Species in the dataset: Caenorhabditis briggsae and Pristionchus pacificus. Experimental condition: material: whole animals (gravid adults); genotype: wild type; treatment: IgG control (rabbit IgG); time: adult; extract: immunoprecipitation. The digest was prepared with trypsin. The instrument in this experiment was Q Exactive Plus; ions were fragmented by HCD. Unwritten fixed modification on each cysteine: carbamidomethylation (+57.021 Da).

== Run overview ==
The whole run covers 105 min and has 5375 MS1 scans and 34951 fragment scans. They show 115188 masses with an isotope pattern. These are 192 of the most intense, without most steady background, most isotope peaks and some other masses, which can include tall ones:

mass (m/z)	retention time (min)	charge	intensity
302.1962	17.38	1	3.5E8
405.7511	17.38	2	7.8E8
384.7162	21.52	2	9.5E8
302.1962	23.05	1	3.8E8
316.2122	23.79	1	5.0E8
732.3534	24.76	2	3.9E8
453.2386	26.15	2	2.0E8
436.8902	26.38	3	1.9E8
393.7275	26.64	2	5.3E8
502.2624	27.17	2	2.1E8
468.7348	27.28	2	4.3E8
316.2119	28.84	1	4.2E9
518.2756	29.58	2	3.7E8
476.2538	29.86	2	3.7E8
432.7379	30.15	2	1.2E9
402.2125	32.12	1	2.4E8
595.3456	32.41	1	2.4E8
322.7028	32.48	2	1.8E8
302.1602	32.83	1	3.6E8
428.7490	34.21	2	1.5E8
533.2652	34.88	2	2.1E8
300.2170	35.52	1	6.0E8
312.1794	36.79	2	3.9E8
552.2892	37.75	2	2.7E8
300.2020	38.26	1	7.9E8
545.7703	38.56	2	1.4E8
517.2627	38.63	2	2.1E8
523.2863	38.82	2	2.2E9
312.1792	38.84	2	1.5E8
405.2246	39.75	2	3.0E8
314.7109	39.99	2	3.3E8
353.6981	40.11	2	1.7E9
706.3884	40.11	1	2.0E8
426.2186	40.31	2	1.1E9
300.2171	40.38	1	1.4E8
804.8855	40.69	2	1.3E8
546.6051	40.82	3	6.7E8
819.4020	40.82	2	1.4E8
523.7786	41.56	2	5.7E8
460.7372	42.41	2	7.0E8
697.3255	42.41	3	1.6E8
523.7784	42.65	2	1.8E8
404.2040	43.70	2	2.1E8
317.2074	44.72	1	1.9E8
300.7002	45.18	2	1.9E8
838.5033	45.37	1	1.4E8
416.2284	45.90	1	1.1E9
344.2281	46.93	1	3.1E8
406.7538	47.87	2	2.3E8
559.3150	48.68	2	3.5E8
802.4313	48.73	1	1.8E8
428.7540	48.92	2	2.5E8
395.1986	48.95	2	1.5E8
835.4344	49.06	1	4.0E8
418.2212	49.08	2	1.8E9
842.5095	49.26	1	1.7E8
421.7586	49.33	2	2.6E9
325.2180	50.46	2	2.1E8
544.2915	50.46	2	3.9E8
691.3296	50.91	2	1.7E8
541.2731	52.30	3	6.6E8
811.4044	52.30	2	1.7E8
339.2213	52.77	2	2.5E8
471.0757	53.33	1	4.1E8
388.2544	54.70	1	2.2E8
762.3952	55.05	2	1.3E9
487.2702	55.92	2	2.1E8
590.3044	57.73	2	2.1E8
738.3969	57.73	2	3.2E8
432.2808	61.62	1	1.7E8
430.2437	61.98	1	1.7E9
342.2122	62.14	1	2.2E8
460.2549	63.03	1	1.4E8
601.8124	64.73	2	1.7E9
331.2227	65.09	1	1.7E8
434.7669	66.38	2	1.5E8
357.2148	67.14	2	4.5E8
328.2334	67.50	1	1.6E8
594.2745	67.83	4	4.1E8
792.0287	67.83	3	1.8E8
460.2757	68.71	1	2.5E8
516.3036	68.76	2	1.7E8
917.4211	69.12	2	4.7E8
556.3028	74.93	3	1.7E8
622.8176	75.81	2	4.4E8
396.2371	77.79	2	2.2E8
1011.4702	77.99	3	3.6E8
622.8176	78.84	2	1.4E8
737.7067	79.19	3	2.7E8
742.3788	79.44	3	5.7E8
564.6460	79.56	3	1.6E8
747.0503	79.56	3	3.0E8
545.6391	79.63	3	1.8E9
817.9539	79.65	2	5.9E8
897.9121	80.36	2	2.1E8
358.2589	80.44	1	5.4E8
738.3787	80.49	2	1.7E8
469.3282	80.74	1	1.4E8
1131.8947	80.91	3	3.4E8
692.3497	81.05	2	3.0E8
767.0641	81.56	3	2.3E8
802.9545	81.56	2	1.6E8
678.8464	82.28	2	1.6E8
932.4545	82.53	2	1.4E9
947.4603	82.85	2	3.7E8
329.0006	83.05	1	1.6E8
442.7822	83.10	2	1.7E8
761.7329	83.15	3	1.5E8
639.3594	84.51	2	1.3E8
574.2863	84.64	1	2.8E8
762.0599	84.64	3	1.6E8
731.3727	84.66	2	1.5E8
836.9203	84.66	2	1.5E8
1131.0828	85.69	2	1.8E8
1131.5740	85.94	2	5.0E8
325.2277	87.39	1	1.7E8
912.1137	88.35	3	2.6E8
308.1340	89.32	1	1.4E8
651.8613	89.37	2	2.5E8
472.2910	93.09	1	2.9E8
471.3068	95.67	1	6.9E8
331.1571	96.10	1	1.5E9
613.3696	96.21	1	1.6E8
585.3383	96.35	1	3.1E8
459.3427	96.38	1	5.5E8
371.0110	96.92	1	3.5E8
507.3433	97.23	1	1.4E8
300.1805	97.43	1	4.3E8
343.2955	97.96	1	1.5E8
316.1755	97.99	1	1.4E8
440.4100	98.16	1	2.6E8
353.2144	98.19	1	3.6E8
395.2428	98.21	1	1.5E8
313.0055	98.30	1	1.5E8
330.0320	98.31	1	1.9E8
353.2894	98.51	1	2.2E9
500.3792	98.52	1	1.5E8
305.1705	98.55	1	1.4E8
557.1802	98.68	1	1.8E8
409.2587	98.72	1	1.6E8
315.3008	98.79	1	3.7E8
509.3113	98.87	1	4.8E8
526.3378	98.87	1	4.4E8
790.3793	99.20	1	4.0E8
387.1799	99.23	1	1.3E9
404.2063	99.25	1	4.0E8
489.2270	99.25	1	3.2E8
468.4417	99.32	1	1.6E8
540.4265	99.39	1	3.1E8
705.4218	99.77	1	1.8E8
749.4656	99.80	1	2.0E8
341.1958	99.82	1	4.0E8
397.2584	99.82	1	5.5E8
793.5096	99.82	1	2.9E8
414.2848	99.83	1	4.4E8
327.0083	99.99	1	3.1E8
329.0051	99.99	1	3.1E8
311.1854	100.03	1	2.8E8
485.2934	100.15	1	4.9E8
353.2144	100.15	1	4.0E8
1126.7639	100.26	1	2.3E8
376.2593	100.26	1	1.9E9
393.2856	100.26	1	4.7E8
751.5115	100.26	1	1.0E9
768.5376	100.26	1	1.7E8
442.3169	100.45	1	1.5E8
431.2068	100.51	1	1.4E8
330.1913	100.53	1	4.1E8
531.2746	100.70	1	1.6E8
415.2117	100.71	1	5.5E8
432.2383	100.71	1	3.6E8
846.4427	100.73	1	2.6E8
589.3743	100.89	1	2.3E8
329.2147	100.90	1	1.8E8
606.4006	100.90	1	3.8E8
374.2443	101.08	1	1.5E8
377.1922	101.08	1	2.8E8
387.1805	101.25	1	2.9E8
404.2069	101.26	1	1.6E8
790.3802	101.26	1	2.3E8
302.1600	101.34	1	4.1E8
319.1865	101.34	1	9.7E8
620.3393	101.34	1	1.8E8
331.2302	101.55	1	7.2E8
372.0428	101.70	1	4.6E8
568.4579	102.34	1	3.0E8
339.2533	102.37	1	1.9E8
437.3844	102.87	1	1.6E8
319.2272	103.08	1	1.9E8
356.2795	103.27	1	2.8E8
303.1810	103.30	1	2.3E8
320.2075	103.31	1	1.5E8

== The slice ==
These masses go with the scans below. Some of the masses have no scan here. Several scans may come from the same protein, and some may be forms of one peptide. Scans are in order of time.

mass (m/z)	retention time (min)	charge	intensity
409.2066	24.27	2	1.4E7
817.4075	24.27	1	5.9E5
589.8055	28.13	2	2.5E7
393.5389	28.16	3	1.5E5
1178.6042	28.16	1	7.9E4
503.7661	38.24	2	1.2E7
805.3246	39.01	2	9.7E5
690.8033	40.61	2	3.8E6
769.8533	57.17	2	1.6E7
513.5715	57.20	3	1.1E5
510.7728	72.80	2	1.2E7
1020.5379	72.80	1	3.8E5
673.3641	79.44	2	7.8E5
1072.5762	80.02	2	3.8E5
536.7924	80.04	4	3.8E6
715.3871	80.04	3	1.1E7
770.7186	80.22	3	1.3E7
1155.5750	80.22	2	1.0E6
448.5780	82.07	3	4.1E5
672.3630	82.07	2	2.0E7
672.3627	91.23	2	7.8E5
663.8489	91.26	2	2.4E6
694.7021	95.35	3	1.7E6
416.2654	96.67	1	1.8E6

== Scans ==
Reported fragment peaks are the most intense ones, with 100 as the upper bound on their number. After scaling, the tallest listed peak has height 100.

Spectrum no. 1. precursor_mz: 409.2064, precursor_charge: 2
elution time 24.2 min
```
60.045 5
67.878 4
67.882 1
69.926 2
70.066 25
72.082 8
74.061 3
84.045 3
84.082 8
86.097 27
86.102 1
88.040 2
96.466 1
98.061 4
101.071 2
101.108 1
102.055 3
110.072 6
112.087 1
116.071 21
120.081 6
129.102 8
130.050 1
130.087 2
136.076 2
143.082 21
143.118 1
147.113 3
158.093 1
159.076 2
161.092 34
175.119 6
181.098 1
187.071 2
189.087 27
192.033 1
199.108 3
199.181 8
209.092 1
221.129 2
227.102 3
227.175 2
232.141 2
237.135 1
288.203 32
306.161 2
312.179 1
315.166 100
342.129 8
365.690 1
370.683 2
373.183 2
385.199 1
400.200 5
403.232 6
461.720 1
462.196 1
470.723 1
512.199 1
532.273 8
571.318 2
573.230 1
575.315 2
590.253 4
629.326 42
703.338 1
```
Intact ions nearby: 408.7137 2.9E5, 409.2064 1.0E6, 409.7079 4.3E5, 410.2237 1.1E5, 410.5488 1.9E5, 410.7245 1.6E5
Ions assigned: y1 175.119, y2 288.203, y3 403.232, y4 532.273, y5 629.326, y5++ 315.166, y6++ 365.690, b2 189.087, y1-NH3 158.093, y5-H2O++ 306.161, b5-H2O 512.199, a1 60.045, a2 161.092, prec-H2O++ 400.200, TP-H2O internal 181.098, TP internal 199.108, PE-H2O internal 209.092, PE internal 227.102, PED internal 342.129, imm(P) 70.066, imm(T) 74.061, imm(E-H2O) 84.045, imm(L/I) 86.097, imm(D) 88.040, imm(E) 102.055, imm(R-NH3) 112.087
Rank 1: STPEDIR 95%

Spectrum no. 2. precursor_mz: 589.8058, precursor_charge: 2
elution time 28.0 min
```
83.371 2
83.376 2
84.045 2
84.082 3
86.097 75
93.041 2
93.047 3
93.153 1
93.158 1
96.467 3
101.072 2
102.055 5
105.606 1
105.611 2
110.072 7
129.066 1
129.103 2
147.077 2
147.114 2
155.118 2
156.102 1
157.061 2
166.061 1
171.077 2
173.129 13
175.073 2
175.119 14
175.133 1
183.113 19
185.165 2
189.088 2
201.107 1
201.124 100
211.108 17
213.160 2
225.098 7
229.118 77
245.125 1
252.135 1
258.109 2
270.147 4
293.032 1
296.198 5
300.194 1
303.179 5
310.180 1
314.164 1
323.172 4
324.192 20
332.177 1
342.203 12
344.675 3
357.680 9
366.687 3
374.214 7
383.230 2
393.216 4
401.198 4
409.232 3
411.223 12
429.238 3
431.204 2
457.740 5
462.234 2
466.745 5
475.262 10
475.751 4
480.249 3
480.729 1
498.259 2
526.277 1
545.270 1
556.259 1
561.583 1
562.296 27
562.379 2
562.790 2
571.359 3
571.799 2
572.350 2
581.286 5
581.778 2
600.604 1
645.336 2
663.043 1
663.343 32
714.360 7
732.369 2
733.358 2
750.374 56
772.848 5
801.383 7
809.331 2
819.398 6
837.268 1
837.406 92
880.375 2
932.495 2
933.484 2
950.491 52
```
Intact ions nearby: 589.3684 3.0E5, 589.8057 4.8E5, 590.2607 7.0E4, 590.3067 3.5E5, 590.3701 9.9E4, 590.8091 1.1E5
Ions assigned: y1 175.119, y2 303.179, y3 374.214, y4 475.262, y5 562.296, y6 663.343, y6++ 332.177, y7 750.374, y8 837.406, y9 950.491, y9++ 475.751, b2 229.118, b3 342.203, b4 429.238, y5-NH3 545.270, y6-H2O 645.336, y6-H2O++ 323.172, y7-H2O 732.369, y7-H2O++ 366.687, y8-H2O 819.398, y9-H2O++ 466.745, b2-H2O 211.108, b3-H2O 324.192, b4-H2O 411.223, b5-H2O 498.259, a1 102.055, a2 201.124, prec-NH3++ 581.286, SS-CO internal 147.077, SS-H2O internal 157.061, ST-H2O internal 171.077, SS internal 175.073, VL-CO internal 185.165, ST internal 189.088, VL internal 213.160, VLS internal 300.194, imm(E-H2O) 84.045, imm(L/I) 86.097, imm(Q) 101.072
Rank 1: EVLSSTSTAQR 99%

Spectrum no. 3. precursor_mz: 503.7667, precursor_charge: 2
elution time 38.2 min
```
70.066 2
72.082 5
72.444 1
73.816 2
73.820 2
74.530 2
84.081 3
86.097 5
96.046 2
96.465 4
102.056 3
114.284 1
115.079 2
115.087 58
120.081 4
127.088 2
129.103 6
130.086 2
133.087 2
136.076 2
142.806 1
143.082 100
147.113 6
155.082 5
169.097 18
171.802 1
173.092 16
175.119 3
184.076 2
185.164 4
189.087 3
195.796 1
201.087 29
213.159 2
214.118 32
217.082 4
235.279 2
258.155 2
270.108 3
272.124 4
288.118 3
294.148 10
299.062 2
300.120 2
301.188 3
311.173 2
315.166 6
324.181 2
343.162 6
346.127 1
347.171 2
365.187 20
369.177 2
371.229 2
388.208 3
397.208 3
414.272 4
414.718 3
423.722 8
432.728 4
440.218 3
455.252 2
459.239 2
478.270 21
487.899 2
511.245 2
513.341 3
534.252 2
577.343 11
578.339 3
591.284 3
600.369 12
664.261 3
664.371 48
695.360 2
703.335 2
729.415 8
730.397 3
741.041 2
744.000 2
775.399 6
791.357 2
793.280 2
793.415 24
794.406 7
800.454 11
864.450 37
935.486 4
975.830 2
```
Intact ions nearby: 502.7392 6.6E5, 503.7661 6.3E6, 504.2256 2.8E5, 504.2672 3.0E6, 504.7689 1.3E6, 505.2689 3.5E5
Ions assigned: y1 147.113, y2 294.148, y3 365.187, y4 478.270, y5 577.343, y6 664.371, y7 793.415, y7++ 397.208, y8 864.450, y8++ 432.728, y9 935.486, b2 143.082, b3 214.118, b4 343.162, y1-H2O 129.103, y1-NH3 130.086, y3-CH4SO 301.188, y4-CH4SO 414.272, y5-CH4SO 513.341, y6-CH4SO 600.369, y7-CH4SO 729.415, y7-H2O 775.399, y7-H2O++ 388.208, y8-CH4SO 800.454, y8-H2O++ 423.722, y9-H2O++ 459.239, a2 115.087, a4 315.166, AE-CO internal 173.092, VL-CO internal 185.164, ES-CO internal 189.087, AE internal 201.087, VL internal 213.159, ES internal 217.082, AES-H2O internal 270.108, AAE internal 272.124, AES internal 288.118, SVLA internal 371.229, imm(V) 72.082, imm(K-NH3) 84.081, imm(L/I) 86.097, imm(E) 102.056
Rank 1: AAAESVLAM[Oxidation]K 99%

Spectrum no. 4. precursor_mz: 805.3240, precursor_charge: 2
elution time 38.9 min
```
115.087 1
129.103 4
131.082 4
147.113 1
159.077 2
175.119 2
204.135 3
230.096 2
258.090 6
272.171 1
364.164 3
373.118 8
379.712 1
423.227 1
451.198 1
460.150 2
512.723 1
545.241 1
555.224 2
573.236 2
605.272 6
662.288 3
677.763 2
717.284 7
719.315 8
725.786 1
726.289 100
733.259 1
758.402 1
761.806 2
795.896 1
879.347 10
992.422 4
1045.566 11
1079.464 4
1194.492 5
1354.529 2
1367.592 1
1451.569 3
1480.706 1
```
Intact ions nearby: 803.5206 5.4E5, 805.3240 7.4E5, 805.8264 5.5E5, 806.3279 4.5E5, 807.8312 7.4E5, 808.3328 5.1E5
Ions assigned: y1 147.113, y2 204.135, y3 364.164, y4 451.198, y6 605.272, y7 662.288, y8 719.315, y9 879.347, y10 992.422, y11 1079.464, y12 1194.492, y13 1354.529, y13++ 677.763, y14 1451.569, y14++ 726.289, y15++ 761.806, b2 159.077, y1-H2O 129.103, y14-H2O++ 717.284, a2 131.082, PC-CO internal 230.096, PC internal 258.090, PCD internal 373.118, PCDS internal 460.150, PCDSL internal 573.236
Rank 1: SAPCDSLCGGPGSCGK 99%

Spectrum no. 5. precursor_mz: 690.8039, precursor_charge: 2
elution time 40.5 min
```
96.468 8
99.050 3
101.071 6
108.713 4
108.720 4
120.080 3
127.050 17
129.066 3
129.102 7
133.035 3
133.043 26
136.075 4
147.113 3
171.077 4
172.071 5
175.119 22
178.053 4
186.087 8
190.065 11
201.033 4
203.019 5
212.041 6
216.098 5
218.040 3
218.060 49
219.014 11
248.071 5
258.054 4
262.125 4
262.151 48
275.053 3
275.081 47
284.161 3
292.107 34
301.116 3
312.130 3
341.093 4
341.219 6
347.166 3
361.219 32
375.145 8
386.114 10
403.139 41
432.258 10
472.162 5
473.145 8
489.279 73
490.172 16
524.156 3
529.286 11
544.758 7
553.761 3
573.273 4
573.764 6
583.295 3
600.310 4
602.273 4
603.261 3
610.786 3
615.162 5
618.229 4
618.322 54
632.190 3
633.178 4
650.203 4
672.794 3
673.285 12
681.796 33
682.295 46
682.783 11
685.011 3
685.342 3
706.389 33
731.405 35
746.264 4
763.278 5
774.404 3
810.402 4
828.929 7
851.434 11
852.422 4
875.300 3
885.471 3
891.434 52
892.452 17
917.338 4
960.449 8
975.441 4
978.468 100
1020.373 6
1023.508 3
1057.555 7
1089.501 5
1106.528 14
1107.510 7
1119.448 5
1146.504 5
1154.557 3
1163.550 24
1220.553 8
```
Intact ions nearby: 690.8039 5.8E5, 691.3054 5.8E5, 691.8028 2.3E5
Ions assigned: y1 175.119, y2 262.151, y3 361.219, y4 432.258, y5 489.279, y6 618.322, y7 731.405, y8 891.434, y9 978.468, y10 1106.528, y10++ 553.761, y11 1163.550, y12++ 610.786, b2 218.060, b3 275.081, b4 403.139, b5 490.172, b6 650.203, b11 1119.448, y6-H2O 600.310, y9-H2O 960.449, y10-NH3 1089.501, y10-H2O++ 544.758, y11-H2O++ 573.273, y11-NH3++ 573.764, y12-NH3++ 602.273, b4-NH3 386.114, b5-H2O 472.162, b5-NH3 473.145, b6-H2O 632.190, b6-NH3 633.178, b7-NH3 746.264, b8-NH3 875.300, a1 133.043, a2 190.065, a4 375.145, prec-H2O++ 681.796, prec-NH3++ 682.295, GA internal 129.066, GQ internal 186.087, QS internal 216.098, SC internal 248.071, imm(Q) 101.071
Rank 1: CGGQSCLEGAVSR 99%

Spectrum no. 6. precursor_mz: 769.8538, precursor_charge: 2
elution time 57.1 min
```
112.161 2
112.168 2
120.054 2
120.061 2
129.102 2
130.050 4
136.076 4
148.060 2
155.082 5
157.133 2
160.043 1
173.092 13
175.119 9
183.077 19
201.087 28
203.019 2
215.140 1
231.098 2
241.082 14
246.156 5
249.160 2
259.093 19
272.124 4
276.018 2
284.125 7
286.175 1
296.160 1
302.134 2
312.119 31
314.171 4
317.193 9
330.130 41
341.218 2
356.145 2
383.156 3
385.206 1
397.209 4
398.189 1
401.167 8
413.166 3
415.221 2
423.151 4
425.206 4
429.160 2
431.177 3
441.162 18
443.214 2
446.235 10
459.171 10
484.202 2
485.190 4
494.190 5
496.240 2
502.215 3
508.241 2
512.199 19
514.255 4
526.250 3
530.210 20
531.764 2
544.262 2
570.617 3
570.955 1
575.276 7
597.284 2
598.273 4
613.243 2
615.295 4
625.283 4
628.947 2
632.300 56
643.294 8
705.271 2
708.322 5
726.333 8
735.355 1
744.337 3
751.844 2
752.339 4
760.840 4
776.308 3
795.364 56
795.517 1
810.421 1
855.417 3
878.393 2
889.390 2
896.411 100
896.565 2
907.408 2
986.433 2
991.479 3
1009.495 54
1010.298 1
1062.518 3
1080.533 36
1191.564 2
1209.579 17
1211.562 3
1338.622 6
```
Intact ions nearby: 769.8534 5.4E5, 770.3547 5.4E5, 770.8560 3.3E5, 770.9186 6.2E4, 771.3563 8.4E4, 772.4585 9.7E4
Ions assigned: y1 175.119, y2 246.156, y3 317.193, y4 446.235, y5 575.276, y6 632.300, y7 795.364, y7++ 398.189, y8 896.411, y9 1009.495, y10 1080.533, y11 1209.579, y12 1338.622, b2 201.087, b3 330.130, b4 459.171, b5 530.210, b6 643.294, b7 744.337, b8 907.408, y8-H2O 878.393, y9-H2O 991.479, y10-H2O 1062.518, y10-H2O++ 531.764, y11-H2O 1191.564, b2-H2O 183.077, b3-H2O 312.119, b4-H2O 441.162, b5-H2O 512.199, b6-H2O 625.283, b7-H2O 726.333, b8-H2O 889.390, a2 173.092, a3 302.134, a4 431.177, a5 502.215, a6 615.295, LT internal 215.140, EE-CO internal 231.098, EE-H2O internal 241.082, EE internal 259.093, EAA internal 272.124, ALT internal 286.175, EAL-H2O internal 296.160, EAL internal 314.171, AEEA internal 401.167, EALT internal 415.221, EEAL internal 443.214, imm(Y) 136.076
Rank 1: EAEEALTYGEEAAR 99%

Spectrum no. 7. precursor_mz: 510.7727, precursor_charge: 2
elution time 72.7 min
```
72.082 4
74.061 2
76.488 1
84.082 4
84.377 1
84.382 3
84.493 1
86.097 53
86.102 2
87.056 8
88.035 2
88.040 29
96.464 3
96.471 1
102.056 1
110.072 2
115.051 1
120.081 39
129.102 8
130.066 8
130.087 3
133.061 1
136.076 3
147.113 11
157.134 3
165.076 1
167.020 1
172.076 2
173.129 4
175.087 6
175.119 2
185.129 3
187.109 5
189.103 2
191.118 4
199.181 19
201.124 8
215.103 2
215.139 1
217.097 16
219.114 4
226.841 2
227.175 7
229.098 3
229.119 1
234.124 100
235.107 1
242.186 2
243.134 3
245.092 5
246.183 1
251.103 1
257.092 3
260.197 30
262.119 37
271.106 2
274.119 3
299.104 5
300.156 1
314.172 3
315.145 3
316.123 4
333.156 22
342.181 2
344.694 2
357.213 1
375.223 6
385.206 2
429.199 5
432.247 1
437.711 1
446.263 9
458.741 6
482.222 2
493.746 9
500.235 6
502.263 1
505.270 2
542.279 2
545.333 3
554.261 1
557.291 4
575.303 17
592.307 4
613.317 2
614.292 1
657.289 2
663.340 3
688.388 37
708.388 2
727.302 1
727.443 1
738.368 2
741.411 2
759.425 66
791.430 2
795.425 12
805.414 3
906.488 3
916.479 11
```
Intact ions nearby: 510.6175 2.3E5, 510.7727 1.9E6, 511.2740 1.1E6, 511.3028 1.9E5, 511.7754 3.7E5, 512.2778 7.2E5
Ions assigned: y1 147.113, y2 260.197, y3 375.223, y4 446.263, y5 575.303, y6 688.388, y6++ 344.694, y7 759.425, y8 906.488, b2 262.119, b3 333.156, y1-H2O 129.102, y1-NH3 130.087, y2-H2O 242.186, y3-H2O 357.213, y5-H2O 557.291, y7-H2O 741.411, b2-NH3 245.092, b3-H2O 315.145, a1 87.056, a2 234.124, prec-NH3++ 502.263, AL-CO internal 157.134, AL internal 185.129, FA-CO internal 191.118, DL-CO internal 201.124, LE-CO internal 215.139, FA internal 219.114, DL internal 229.119, LE internal 243.134, ADL internal 300.156, ALE internal 314.172, ALEA internal 385.206, LEAD internal 429.199, imm(K-NH3) 84.082, imm(L/I) 86.097, imm(D) 88.040, imm(E) 102.056, imm(F) 120.081
Rank 1: NFALEADLK 99%

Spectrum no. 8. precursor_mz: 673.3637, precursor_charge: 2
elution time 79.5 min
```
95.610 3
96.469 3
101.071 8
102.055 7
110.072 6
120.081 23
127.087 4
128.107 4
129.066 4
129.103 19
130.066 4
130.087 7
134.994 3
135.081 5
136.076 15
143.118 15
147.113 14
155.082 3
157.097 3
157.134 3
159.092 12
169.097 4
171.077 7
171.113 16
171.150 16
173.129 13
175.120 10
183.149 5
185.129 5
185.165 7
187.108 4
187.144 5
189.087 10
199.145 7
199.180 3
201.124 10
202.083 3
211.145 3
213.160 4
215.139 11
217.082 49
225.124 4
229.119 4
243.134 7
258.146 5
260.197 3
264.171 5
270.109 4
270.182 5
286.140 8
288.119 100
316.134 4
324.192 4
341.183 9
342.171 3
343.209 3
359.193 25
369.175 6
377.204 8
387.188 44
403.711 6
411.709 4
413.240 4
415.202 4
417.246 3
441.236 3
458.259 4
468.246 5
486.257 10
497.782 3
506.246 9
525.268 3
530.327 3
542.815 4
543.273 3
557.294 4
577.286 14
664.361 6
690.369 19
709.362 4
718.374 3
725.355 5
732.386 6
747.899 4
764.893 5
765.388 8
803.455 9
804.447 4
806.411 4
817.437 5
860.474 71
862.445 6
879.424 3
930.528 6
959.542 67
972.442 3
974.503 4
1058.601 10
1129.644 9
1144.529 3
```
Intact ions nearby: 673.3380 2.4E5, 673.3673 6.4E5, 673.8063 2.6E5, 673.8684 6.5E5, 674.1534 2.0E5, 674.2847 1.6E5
Ions assigned: y1 147.113, y3 377.204, y4 506.246, y5 577.286, y6 690.369, y7 803.455, y8 860.474, y9 959.542, y10 1058.601, y11 1129.644, b2 217.082, b3 288.119, b4 387.188, b5 486.257, b6 543.273, y1-H2O 129.103, y1-NH3 130.087, y2-H2O 258.146, y3-H2O 359.193, b3-H2O 270.109, b4-H2O 369.175, b5-H2O 468.246, b6-H2O 525.268, a2 189.087, a5 458.259, prec-H2O++ 664.361, AV-CO internal 143.118, VG internal 157.097, LA-CO internal 157.134, AV internal 171.113, VV-CO internal 171.150, LA internal 185.129, VV internal 199.145, AVV internal 270.182, DAV internal 286.140, imm(E) 102.055
Rank 1: TDAVVGILAETEK 99%

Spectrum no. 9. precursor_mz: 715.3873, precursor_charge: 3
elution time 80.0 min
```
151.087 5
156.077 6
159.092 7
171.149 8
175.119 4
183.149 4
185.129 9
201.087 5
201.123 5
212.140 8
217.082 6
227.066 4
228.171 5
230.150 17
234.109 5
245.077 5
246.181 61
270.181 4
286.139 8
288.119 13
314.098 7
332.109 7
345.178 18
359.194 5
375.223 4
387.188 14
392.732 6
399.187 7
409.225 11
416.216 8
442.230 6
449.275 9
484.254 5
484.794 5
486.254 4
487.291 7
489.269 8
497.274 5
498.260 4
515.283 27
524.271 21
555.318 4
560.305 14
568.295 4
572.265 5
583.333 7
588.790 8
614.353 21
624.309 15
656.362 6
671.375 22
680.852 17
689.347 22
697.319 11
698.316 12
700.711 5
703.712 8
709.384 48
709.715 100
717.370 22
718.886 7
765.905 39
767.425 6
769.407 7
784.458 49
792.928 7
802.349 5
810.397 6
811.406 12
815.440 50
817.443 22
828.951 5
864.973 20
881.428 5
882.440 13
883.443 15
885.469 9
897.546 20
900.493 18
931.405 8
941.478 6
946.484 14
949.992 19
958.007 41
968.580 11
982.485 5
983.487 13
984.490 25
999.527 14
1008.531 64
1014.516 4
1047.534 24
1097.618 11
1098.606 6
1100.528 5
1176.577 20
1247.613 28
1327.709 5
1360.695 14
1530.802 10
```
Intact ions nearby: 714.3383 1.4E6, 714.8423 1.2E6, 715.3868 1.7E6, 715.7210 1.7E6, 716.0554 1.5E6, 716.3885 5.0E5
Ions assigned: y2 246.181, y3 375.223, y4 489.269, y5 560.305, y6 689.347, y7 817.443, y7++ 409.225, y8 946.484, y9 1047.534, y9++ 524.271, y10 1176.577, y10++ 588.790, y11 1247.613, y11++ 624.309, y12 1360.695, y12++ 680.852, y14 1530.802, y14++ 765.905, y15++ 815.440, y16++ 864.973, y17++ 900.493, y18++ 958.007, y19++ 1008.531, b2 230.150, b3 345.178, b4 416.216, b5 515.283, b6 614.353, b7 671.375, b8 784.458, b8++ 392.732, b9 897.546, b9++ 449.275, b10 968.580, b10++ 484.794, b11 1097.618, b13 1327.709, b15++ 792.928, b17++ 885.469, b18++ 949.992, b19++ 999.527, y2-H2O 228.171, b2-H2O 212.140, b4-NH3 399.187, b5-H2O 497.274, b5-NH3 498.260, b8-NH3 767.425, b18-NH3++ 941.478, a5 487.291, prec-H2O+++ 709.384, prec-NH3+++ 709.715, LA internal 185.129, AE internal 201.087, TD internal 217.082, AVV internal 270.181, DAV internal 286.139, TDA internal 288.119, TEK internal 359.194, EKE internal 387.188
Rank 1: KTDAVVGILAETEKEANEVK 99%
Likely interfering peptide: EDSLTALEEYTR (2+, m/z 713.84): y1 175.119, b2 245.077, b3 332.109, y5 697.319, y6 810.397, y8 982.485

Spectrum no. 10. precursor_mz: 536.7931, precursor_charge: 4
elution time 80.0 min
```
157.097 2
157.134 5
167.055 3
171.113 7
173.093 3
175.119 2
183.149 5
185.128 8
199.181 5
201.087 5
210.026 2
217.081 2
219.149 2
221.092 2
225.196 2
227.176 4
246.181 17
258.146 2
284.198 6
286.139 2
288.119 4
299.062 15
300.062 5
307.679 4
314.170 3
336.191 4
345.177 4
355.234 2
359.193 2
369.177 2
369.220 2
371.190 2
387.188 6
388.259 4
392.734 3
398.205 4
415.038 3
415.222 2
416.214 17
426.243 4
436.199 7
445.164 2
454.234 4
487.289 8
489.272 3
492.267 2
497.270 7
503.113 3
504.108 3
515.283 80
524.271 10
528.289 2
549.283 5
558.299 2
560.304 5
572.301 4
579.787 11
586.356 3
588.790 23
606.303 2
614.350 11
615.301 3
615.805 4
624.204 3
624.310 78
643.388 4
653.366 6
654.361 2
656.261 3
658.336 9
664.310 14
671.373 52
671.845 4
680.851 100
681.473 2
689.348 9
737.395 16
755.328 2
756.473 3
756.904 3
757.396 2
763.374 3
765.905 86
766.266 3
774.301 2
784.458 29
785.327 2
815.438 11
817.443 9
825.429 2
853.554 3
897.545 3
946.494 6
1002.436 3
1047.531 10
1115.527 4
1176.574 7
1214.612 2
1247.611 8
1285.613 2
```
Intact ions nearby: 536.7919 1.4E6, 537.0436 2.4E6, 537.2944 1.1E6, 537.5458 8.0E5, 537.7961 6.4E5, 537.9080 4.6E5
Same neutral mass as scan 9, at another charge and at about the same time. Recurring here: scan 9's y9++, y10, y10++, y11, y11++, y12++, y14++ and y15++.
Ions assigned: y2 246.181, y4 489.272, y5 560.304, y6 689.348, y7 817.443, y9 1047.531, y9++ 524.271, y10 1176.574, y10++ 588.790, y11 1247.611, y11++ 624.310, y12++ 680.851, y12+++ 454.234, y13++ 737.395, y14++ 765.905, y15++ 815.438, b3 345.177, b3++ 173.093, b4 416.214, b5 515.283, b5++ 258.146, b6 614.350, b6++ 307.679, b7 671.373, b7++ 336.191, b8 784.458, b8++ 392.734, b9 897.545, y10-H2O++ 579.787, y11-H2O++ 615.301, y12-H2O++ 671.845, y14-H2O++ 756.904, y14-NH3++ 757.396, b4-H2O 398.205, b5-H2O 497.270, b7-H2O 653.366, a5 487.289, a6 586.356, VG internal 157.097, LA-CO internal 157.134, AV internal 171.113, LA internal 185.128, IL-CO internal 199.181, AE internal 201.087, TD internal 217.081, IL internal 227.176, GIL internal 284.198, DAV internal 286.139, TDA internal 288.119, LAE internal 314.170, GILA internal 355.234, TEK internal 359.193, EKE-H2O internal 369.177, EKE internal 387.188, LAET internal 415.222, y11-H2O++ M+1 615.805
Rank 1: KTDAVVGILAETEKEANEVK 99%

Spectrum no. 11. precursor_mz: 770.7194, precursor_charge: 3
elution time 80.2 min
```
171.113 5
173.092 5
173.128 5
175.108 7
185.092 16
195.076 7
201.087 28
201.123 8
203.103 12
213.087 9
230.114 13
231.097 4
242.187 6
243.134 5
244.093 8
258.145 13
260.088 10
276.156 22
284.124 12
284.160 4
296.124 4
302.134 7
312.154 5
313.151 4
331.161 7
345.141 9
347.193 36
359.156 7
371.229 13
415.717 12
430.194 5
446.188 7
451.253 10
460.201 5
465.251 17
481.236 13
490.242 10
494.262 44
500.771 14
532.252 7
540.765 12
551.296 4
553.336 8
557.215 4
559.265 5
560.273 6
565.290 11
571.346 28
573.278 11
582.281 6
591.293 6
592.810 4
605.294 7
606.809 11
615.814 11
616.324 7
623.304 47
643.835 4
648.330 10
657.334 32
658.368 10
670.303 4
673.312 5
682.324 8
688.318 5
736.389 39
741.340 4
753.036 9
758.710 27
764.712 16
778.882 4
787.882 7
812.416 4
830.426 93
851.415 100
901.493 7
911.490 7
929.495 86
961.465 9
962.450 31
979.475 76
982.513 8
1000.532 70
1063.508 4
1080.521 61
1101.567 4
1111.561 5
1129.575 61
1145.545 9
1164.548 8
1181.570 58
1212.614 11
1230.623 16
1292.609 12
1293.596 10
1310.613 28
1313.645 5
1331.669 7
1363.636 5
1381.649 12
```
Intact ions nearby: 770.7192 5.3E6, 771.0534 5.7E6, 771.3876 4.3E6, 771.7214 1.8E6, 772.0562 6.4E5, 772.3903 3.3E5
Ions assigned: y2 276.156, y3 347.193, y4 494.262, y5 623.304, y5++ 312.154, y6 736.389, y7 851.415, y8 979.475, y8++ 490.242, y9 1080.521, y9++ 540.765, y10 1181.570, y10++ 591.293, y11 1310.613, y12 1381.649, b2 242.187, b3 371.229, b5 571.346, b8 830.426, b8++ 415.717, b9 929.495, b9++ 465.251, b10 1000.532, b10++ 500.771, b11 1129.575, b11++ 565.290, b12 1230.623, b12++ 615.814, b13 1331.669, b15++ 787.882, y2-H2O 258.145, y5-H2O 605.294, y8-H2O 961.465, y8-NH3 962.450, y8-H2O++ 481.236, y9-NH3++ 532.252, y10-NH3 1164.548, y10-H2O++ 582.281, y11-H2O 1292.609, y11-NH3 1293.596, y12-H2O 1363.636, y12-H2O++ 682.324, b5-H2O 553.336, b8-H2O 812.416, b9-H2O 911.490, b10-H2O 982.513, b11-H2O 1111.561, b12-H2O 1212.614, b12-H2O++ 606.809, b13-H2O++ 657.334, b15-H2O++ 778.882, prec-H2O+++ 764.712, VA internal 171.113, AE-CO internal 173.092, SI-CO internal 173.128, TT-CO internal 175.108, TT-H2O internal 185.092, AE internal 201.087, SI internal 201.123, TT internal 203.103, ET-H2O internal 213.087, TQ internal 230.114, ET internal 231.097, LE internal 243.134, QD internal 244.093, SGD internal 260.088, AET-H2O internal 284.124, AET internal 302.134, TTQ-H2O internal 313.151, TTQ internal 331.161, TQD internal 345.141, SGDV internal 359.156, TTQD internal 446.188, ETTQ internal 460.201
Rank 1: KLESISGDVAETTQDIEFAEK 99%

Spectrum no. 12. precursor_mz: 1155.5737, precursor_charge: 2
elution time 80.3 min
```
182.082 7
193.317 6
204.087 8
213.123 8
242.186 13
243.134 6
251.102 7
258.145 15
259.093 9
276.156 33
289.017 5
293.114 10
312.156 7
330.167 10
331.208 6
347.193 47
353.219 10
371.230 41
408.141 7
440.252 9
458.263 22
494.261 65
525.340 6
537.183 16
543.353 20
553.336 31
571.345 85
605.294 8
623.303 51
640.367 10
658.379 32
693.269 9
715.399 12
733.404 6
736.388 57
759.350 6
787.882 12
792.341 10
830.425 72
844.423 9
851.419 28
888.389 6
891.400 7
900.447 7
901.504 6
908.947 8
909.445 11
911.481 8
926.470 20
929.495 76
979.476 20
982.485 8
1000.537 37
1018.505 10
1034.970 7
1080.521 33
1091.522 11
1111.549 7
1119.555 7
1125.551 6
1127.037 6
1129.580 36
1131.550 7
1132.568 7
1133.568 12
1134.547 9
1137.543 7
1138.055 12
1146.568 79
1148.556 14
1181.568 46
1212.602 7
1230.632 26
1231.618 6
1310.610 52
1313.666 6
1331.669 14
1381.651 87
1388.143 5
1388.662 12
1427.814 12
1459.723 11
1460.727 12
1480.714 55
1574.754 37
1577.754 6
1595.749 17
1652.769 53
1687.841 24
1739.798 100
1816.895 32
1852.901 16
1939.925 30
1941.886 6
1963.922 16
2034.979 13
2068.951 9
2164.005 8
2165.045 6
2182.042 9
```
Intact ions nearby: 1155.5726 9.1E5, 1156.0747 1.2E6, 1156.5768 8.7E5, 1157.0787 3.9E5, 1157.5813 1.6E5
The same neutral mass as scan 11, at another charge and at about the same time. Shared peaks include scan 11's y5, y6, y7, y8, y9, y10, y11 and y12.
Ions assigned: y2 276.156, y3 347.193, y4 494.261, y5 623.303, y6 736.388, y7 851.419, y8 979.476, y9 1080.521, y10 1181.568, y11 1310.610, y12 1381.651, y13 1480.714, y14 1595.749, y15 1652.769, y16 1739.798, y17 1852.901, y18 1939.925, y19 2068.951, y19++ 1034.970, y20 2182.042, y20++ 1091.522, b2 242.186, b3 371.230, b4 458.263, b5 571.345, b6 658.379, b7 715.399, b8 830.425, b9 929.495, b10 1000.537, b11 1129.580, b12 1230.632, b13 1331.669, b14 1459.723, b15 1574.754, b15++ 787.882, b16 1687.841, b16++ 844.423, b17 1816.895, b17++ 908.947, b18++ 982.485, b19 2034.979, b20 2164.005, y2-H2O 258.145, y3-NH3 330.167, y5-H2O 605.294, y14-H2O 1577.754, b3-H2O 353.219, b4-H2O 440.252, b5-H2O 553.336, b6-H2O 640.367, b9-H2O 911.481, b11-H2O 1111.549, b12-H2O 1212.602, b13-H2O 1313.666, a5 543.353, a9 901.504, prec-H2O++ 1146.568, LE internal 243.134, b17++ M+1 909.445, b14 M+1 1460.727
Rank 1: KLESISGDVAETTQDIEFAEK 99%

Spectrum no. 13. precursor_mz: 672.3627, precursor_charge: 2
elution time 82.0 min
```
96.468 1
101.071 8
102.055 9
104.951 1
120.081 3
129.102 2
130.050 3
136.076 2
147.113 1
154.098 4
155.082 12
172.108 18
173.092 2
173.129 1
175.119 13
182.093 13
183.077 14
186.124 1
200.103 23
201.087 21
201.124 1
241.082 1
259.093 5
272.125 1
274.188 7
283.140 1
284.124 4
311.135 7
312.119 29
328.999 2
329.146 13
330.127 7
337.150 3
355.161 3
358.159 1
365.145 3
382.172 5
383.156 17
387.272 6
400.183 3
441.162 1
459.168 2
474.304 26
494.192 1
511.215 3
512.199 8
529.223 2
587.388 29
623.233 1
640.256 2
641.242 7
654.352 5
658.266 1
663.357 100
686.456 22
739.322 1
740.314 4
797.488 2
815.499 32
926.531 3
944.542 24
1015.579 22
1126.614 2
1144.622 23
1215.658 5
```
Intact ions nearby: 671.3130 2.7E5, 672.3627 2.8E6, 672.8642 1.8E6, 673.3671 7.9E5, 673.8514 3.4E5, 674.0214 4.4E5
Ions assigned: y1 175.119, y2 274.188, y3 387.272, y4 474.304, y5 587.388, y6 686.456, y7 815.499, y8 944.542, y9 1015.579, y10 1144.622, y11 1215.658, b2 200.103, b3 329.146, b4 400.183, b5 529.223, b6 658.266, y7-H2O 797.488, y8-H2O 926.531, y10-H2O 1126.614, b2-H2O 182.093, b2-NH3 183.077, b3-H2O 311.135, b3-NH3 312.119, b4-H2O 382.172, b4-NH3 383.156, b5-H2O 511.215, b5-NH3 512.199, b6-H2O 640.256, b6-NH3 641.242, b7-H2O 739.322, b7-NH3 740.314, a1 101.071, a2 172.108, prec-H2O++ 663.357, AE-CO internal 173.092, LS-CO internal 173.129, AE internal 201.087, LS internal 201.124, EE-H2O internal 241.082, EE internal 259.093, AEA internal 272.125, EAE internal 330.127, EEV internal 358.159, imm(E) 102.055
Rank 1: QAEAEEVLSLVR 99%

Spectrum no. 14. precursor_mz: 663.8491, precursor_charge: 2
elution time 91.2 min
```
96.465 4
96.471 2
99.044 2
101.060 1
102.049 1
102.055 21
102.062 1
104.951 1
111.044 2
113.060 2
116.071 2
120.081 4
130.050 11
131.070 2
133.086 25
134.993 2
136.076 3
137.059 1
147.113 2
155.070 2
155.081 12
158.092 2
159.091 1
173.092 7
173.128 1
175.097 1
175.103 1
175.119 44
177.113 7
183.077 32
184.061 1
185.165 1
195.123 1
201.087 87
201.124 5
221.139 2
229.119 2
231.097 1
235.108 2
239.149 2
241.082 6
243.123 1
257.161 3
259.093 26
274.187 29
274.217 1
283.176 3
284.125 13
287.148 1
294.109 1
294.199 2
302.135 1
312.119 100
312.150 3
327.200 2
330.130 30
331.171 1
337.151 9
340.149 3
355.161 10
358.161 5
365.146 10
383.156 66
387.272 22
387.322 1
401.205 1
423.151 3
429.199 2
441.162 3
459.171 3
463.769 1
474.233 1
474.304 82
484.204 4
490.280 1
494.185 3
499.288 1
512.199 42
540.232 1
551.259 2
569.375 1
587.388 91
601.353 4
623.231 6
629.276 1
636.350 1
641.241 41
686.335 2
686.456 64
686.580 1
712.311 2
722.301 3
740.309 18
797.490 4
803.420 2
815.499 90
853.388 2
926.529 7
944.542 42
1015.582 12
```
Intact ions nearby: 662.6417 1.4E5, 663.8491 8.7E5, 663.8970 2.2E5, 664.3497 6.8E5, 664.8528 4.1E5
Against scan 13, the neutral mass is about 17.03 Da lighter. Shared peaks include that scan's y2, y3, y4, y5, y6, y7, y8 and y9. Shifted by that mass: that scan's b2 to 183.077, b3 to 312.119, b4 to 383.156, b5 to 512.199, b6 to 641.241.
Ions assigned: y1 175.119, y2 274.187, y3 387.272, y4 474.304, y5 587.388, y6 686.456, y7 815.499, y8 944.542, y9 1015.582, b2 183.077, b3 312.119, b4 383.156, b5 512.199, b6 641.241, b7 740.309, b8 853.388, y1-NH3 158.092, y2-NH3 257.161, y5-H2O 569.375, y7-H2O 797.490, y8-H2O 926.529, y8-H2O++ 463.769, y9-H2O++ 499.288, b3-H2O 294.109, b4-H2O 365.146, b5-H2O 494.185, b6-H2O 623.231, b7-H2O 722.301, a2 155.081, a3 284.125, a4 355.161, a5 484.204, a7 712.311, AE-CO internal 173.092, LS-CO internal 173.128, AE internal 201.087, LS internal 201.124, EV internal 229.119, EE-CO internal 231.097, EE-H2O internal 241.082, EE internal 259.093, EAE internal 330.130, EEV-H2O internal 340.149, EEV internal 358.161, AEEV internal 429.199, EAEE internal 459.171, imm(E) 102.055
Rank 1: [Gln->pyro-Glu]-QAEAEEVLSLVR 99%

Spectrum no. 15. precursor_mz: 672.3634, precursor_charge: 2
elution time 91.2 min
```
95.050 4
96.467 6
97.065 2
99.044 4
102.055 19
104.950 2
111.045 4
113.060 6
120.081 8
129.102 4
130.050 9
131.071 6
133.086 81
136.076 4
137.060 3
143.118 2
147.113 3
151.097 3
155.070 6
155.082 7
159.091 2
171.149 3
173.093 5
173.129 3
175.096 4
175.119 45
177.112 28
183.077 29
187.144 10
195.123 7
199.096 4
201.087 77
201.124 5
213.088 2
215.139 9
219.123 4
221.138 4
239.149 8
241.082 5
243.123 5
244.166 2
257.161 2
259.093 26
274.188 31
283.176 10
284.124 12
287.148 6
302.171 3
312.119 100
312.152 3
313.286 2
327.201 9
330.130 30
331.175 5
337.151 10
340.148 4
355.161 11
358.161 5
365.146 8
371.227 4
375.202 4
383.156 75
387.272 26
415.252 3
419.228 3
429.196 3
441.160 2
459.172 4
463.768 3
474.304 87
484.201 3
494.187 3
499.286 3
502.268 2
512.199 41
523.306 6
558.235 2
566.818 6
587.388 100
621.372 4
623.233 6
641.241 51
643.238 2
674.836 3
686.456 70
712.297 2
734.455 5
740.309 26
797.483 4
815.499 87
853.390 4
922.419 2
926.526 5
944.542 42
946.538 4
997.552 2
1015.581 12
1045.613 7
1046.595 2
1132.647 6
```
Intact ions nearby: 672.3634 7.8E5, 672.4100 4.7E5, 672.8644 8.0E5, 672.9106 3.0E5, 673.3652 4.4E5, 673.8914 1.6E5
Same precursor as scan 13, but 9 min later. Shared peaks include that scan's y2, y3, y4, y5, y6, y7, y8 and y9.
Ions assigned: y1 175.119, y2 274.188, y3 387.272, y4 474.304, y5 587.388, y6 686.456, y7 815.499, y8 944.542, y9 1015.581, y2-NH3 257.161, y7-H2O 797.483, y8-H2O 926.526, y8-H2O++ 463.768, y9-H2O++ 499.286, b2-NH3 183.077, b3-NH3 312.119, b4-NH3 383.156, b5-NH3 512.199, b6-NH3 641.241, b7-NH3 740.309, b8-NH3 853.390, AE-CO internal 173.093, LS-CO internal 173.129, AE internal 201.087, LS internal 201.124, EE-H2O internal 241.082, EE internal 259.093, EAE internal 330.130, EEV-H2O internal 340.148, EEV internal 358.161, AEEV internal 429.196, EAEE internal 459.172, imm(E) 102.055
Rank 1: QAEAEEVLSLVR 99%

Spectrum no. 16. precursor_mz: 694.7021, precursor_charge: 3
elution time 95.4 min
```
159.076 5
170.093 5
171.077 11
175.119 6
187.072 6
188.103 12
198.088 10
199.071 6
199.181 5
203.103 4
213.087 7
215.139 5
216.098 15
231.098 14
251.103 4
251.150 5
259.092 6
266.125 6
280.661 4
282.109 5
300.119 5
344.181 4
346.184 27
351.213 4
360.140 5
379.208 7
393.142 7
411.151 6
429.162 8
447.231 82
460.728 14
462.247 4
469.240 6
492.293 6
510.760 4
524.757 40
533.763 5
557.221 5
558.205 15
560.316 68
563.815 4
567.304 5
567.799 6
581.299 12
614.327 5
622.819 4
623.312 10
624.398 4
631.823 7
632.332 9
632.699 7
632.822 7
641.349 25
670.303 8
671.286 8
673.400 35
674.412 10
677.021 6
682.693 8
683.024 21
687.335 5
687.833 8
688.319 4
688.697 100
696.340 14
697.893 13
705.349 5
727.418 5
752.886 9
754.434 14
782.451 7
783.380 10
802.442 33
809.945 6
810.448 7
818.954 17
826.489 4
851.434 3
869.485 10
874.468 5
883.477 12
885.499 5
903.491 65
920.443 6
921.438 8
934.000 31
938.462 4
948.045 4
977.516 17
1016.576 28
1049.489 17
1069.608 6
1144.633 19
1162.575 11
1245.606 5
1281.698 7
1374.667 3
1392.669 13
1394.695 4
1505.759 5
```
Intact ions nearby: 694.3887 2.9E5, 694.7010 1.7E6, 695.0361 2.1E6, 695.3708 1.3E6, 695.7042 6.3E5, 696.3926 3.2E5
Ions assigned: y1 175.119, y3 346.184, y4 447.231, y5 560.316, y5++ 280.661, y6 673.400, y7 802.442, y8 903.491, y9 1016.576, y10 1144.633, y11 1281.698, y11++ 641.349, y12++ 697.893, y13++ 754.434, y14++ 818.954, y15++ 883.477, y16++ 934.000, y17++ 977.516, b2 216.098, b6 688.319, b8 938.462, b9++ 533.763, b12++ 705.349, y10-H2O++ 563.815, y14-H2O++ 809.945, y14-NH3++ 810.448, y15-H2O++ 874.468, b2-H2O 198.088, b2-NH3 199.071, b3-NH3 300.119, b4-NH3 429.162, b5-H2O 557.221, b5-NH3 558.205, b6-H2O 670.303, b6-NH3 671.286, b8-H2O 920.443, b8-NH3 921.438, b8-H2O++ 460.728, b9-NH3 1049.489, b9-H2O++ 524.757, b10-NH3 1162.575, b10-H2O++ 581.299, b11-H2O++ 631.823, b12-NH3 1392.669, b12-H2O++ 696.340, b13-NH3 1505.759, b13-H2O++ 752.886, a2 188.103, prec-H2O+++ 688.697, TG internal 159.076, TE-CO internal 203.103, TE-H2O internal 213.087, IT internal 215.139, TE internal 231.098, LH internal 251.150, EE internal 259.092, HQ internal 266.125, ITE internal 344.181, TEE internal 360.140, LHQ internal 379.208, ILHQ internal 492.293
Rank 1: QSTEEILHQITELITGNR 99%

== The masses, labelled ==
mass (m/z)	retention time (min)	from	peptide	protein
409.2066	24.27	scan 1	STPEDIR	Lam-1 (A0A2A6CB13)
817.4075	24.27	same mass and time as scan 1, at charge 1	STPEDIR	Lam-1 (A0A2A6CB13)
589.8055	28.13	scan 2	EVLSSTSTAQR	Lam-1 (A0A2A6CB13)
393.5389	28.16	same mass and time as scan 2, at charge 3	EVLSSTSTAQR	Lam-1 (A0A2A6CB13)
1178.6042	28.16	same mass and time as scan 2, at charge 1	EVLSSTSTAQR	Lam-1 (A0A2A6CB13)
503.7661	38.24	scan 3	AAAESVLAM[Oxidation]K	Lam-1 (A0A2A6CB13)
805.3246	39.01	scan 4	SAPCDSLCGGPGSCGK	Lam-1 (A0A2A6CB13)
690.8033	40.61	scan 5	CGGQSCLEGAVSR	Lam-1 (A0A2A6CB13)
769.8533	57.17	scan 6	EAEEALTYGEEAAR	Lam-1 (A0A2A6CB13)
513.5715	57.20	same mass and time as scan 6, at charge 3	EAEEALTYGEEAAR	Lam-1 (A0A2A6CB13)
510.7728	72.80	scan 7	NFALEADLK	Lam-1 (A0A2A6CB13)
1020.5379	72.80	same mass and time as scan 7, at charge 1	NFALEADLK	Lam-1 (A0A2A6CB13)
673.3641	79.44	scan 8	TDAVVGILAETEK	Lam-1 (A0A2A6CB13)
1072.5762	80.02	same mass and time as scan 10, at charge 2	KTDAVVGILAETEKEANEVK	Lam-1 (A0A2A6CB13)
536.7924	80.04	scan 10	KTDAVVGILAETEKEANEVK	Lam-1 (A0A2A6CB13)
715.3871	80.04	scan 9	KTDAVVGILAETEKEANEVK	Lam-1 (A0A2A6CB13)
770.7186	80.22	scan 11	KLESISGDVAETTQDIEFAEK	Lam-1 (A0A2A6CB13)
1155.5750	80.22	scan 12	KLESISGDVAETTQDIEFAEK	Lam-1 (A0A2A6CB13)
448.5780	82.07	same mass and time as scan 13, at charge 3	QAEAEEVLSLVR	Lam-1 (A0A2A6CB13)
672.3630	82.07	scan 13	QAEAEEVLSLVR	Lam-1 (A0A2A6CB13)
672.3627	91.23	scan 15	QAEAEEVLSLVR	Lam-1 (A0A2A6CB13)
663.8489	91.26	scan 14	[Gln->pyro-Glu]-QAEAEEVLSLVR	Lam-1 (A0A2A6CB13)
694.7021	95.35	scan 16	QSTEEILHQITELITGNR	Lam-1 (A0A2A6CB13)
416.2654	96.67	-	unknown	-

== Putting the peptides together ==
- Scans 1, 2, 3, 4, 5, 6, 7, 8, 9, 10, 11, 12, 13, 14, 15 and 16: 12 peptides of Lam-1 (WBGene00098403, A0A2A6CB13, Pristionchus pacificus). These scans cover residues 1209-1229, 1280-1299, 1346-1374, 1380-1388, 1393-1429 and 1436-1470 of its 2054 residues.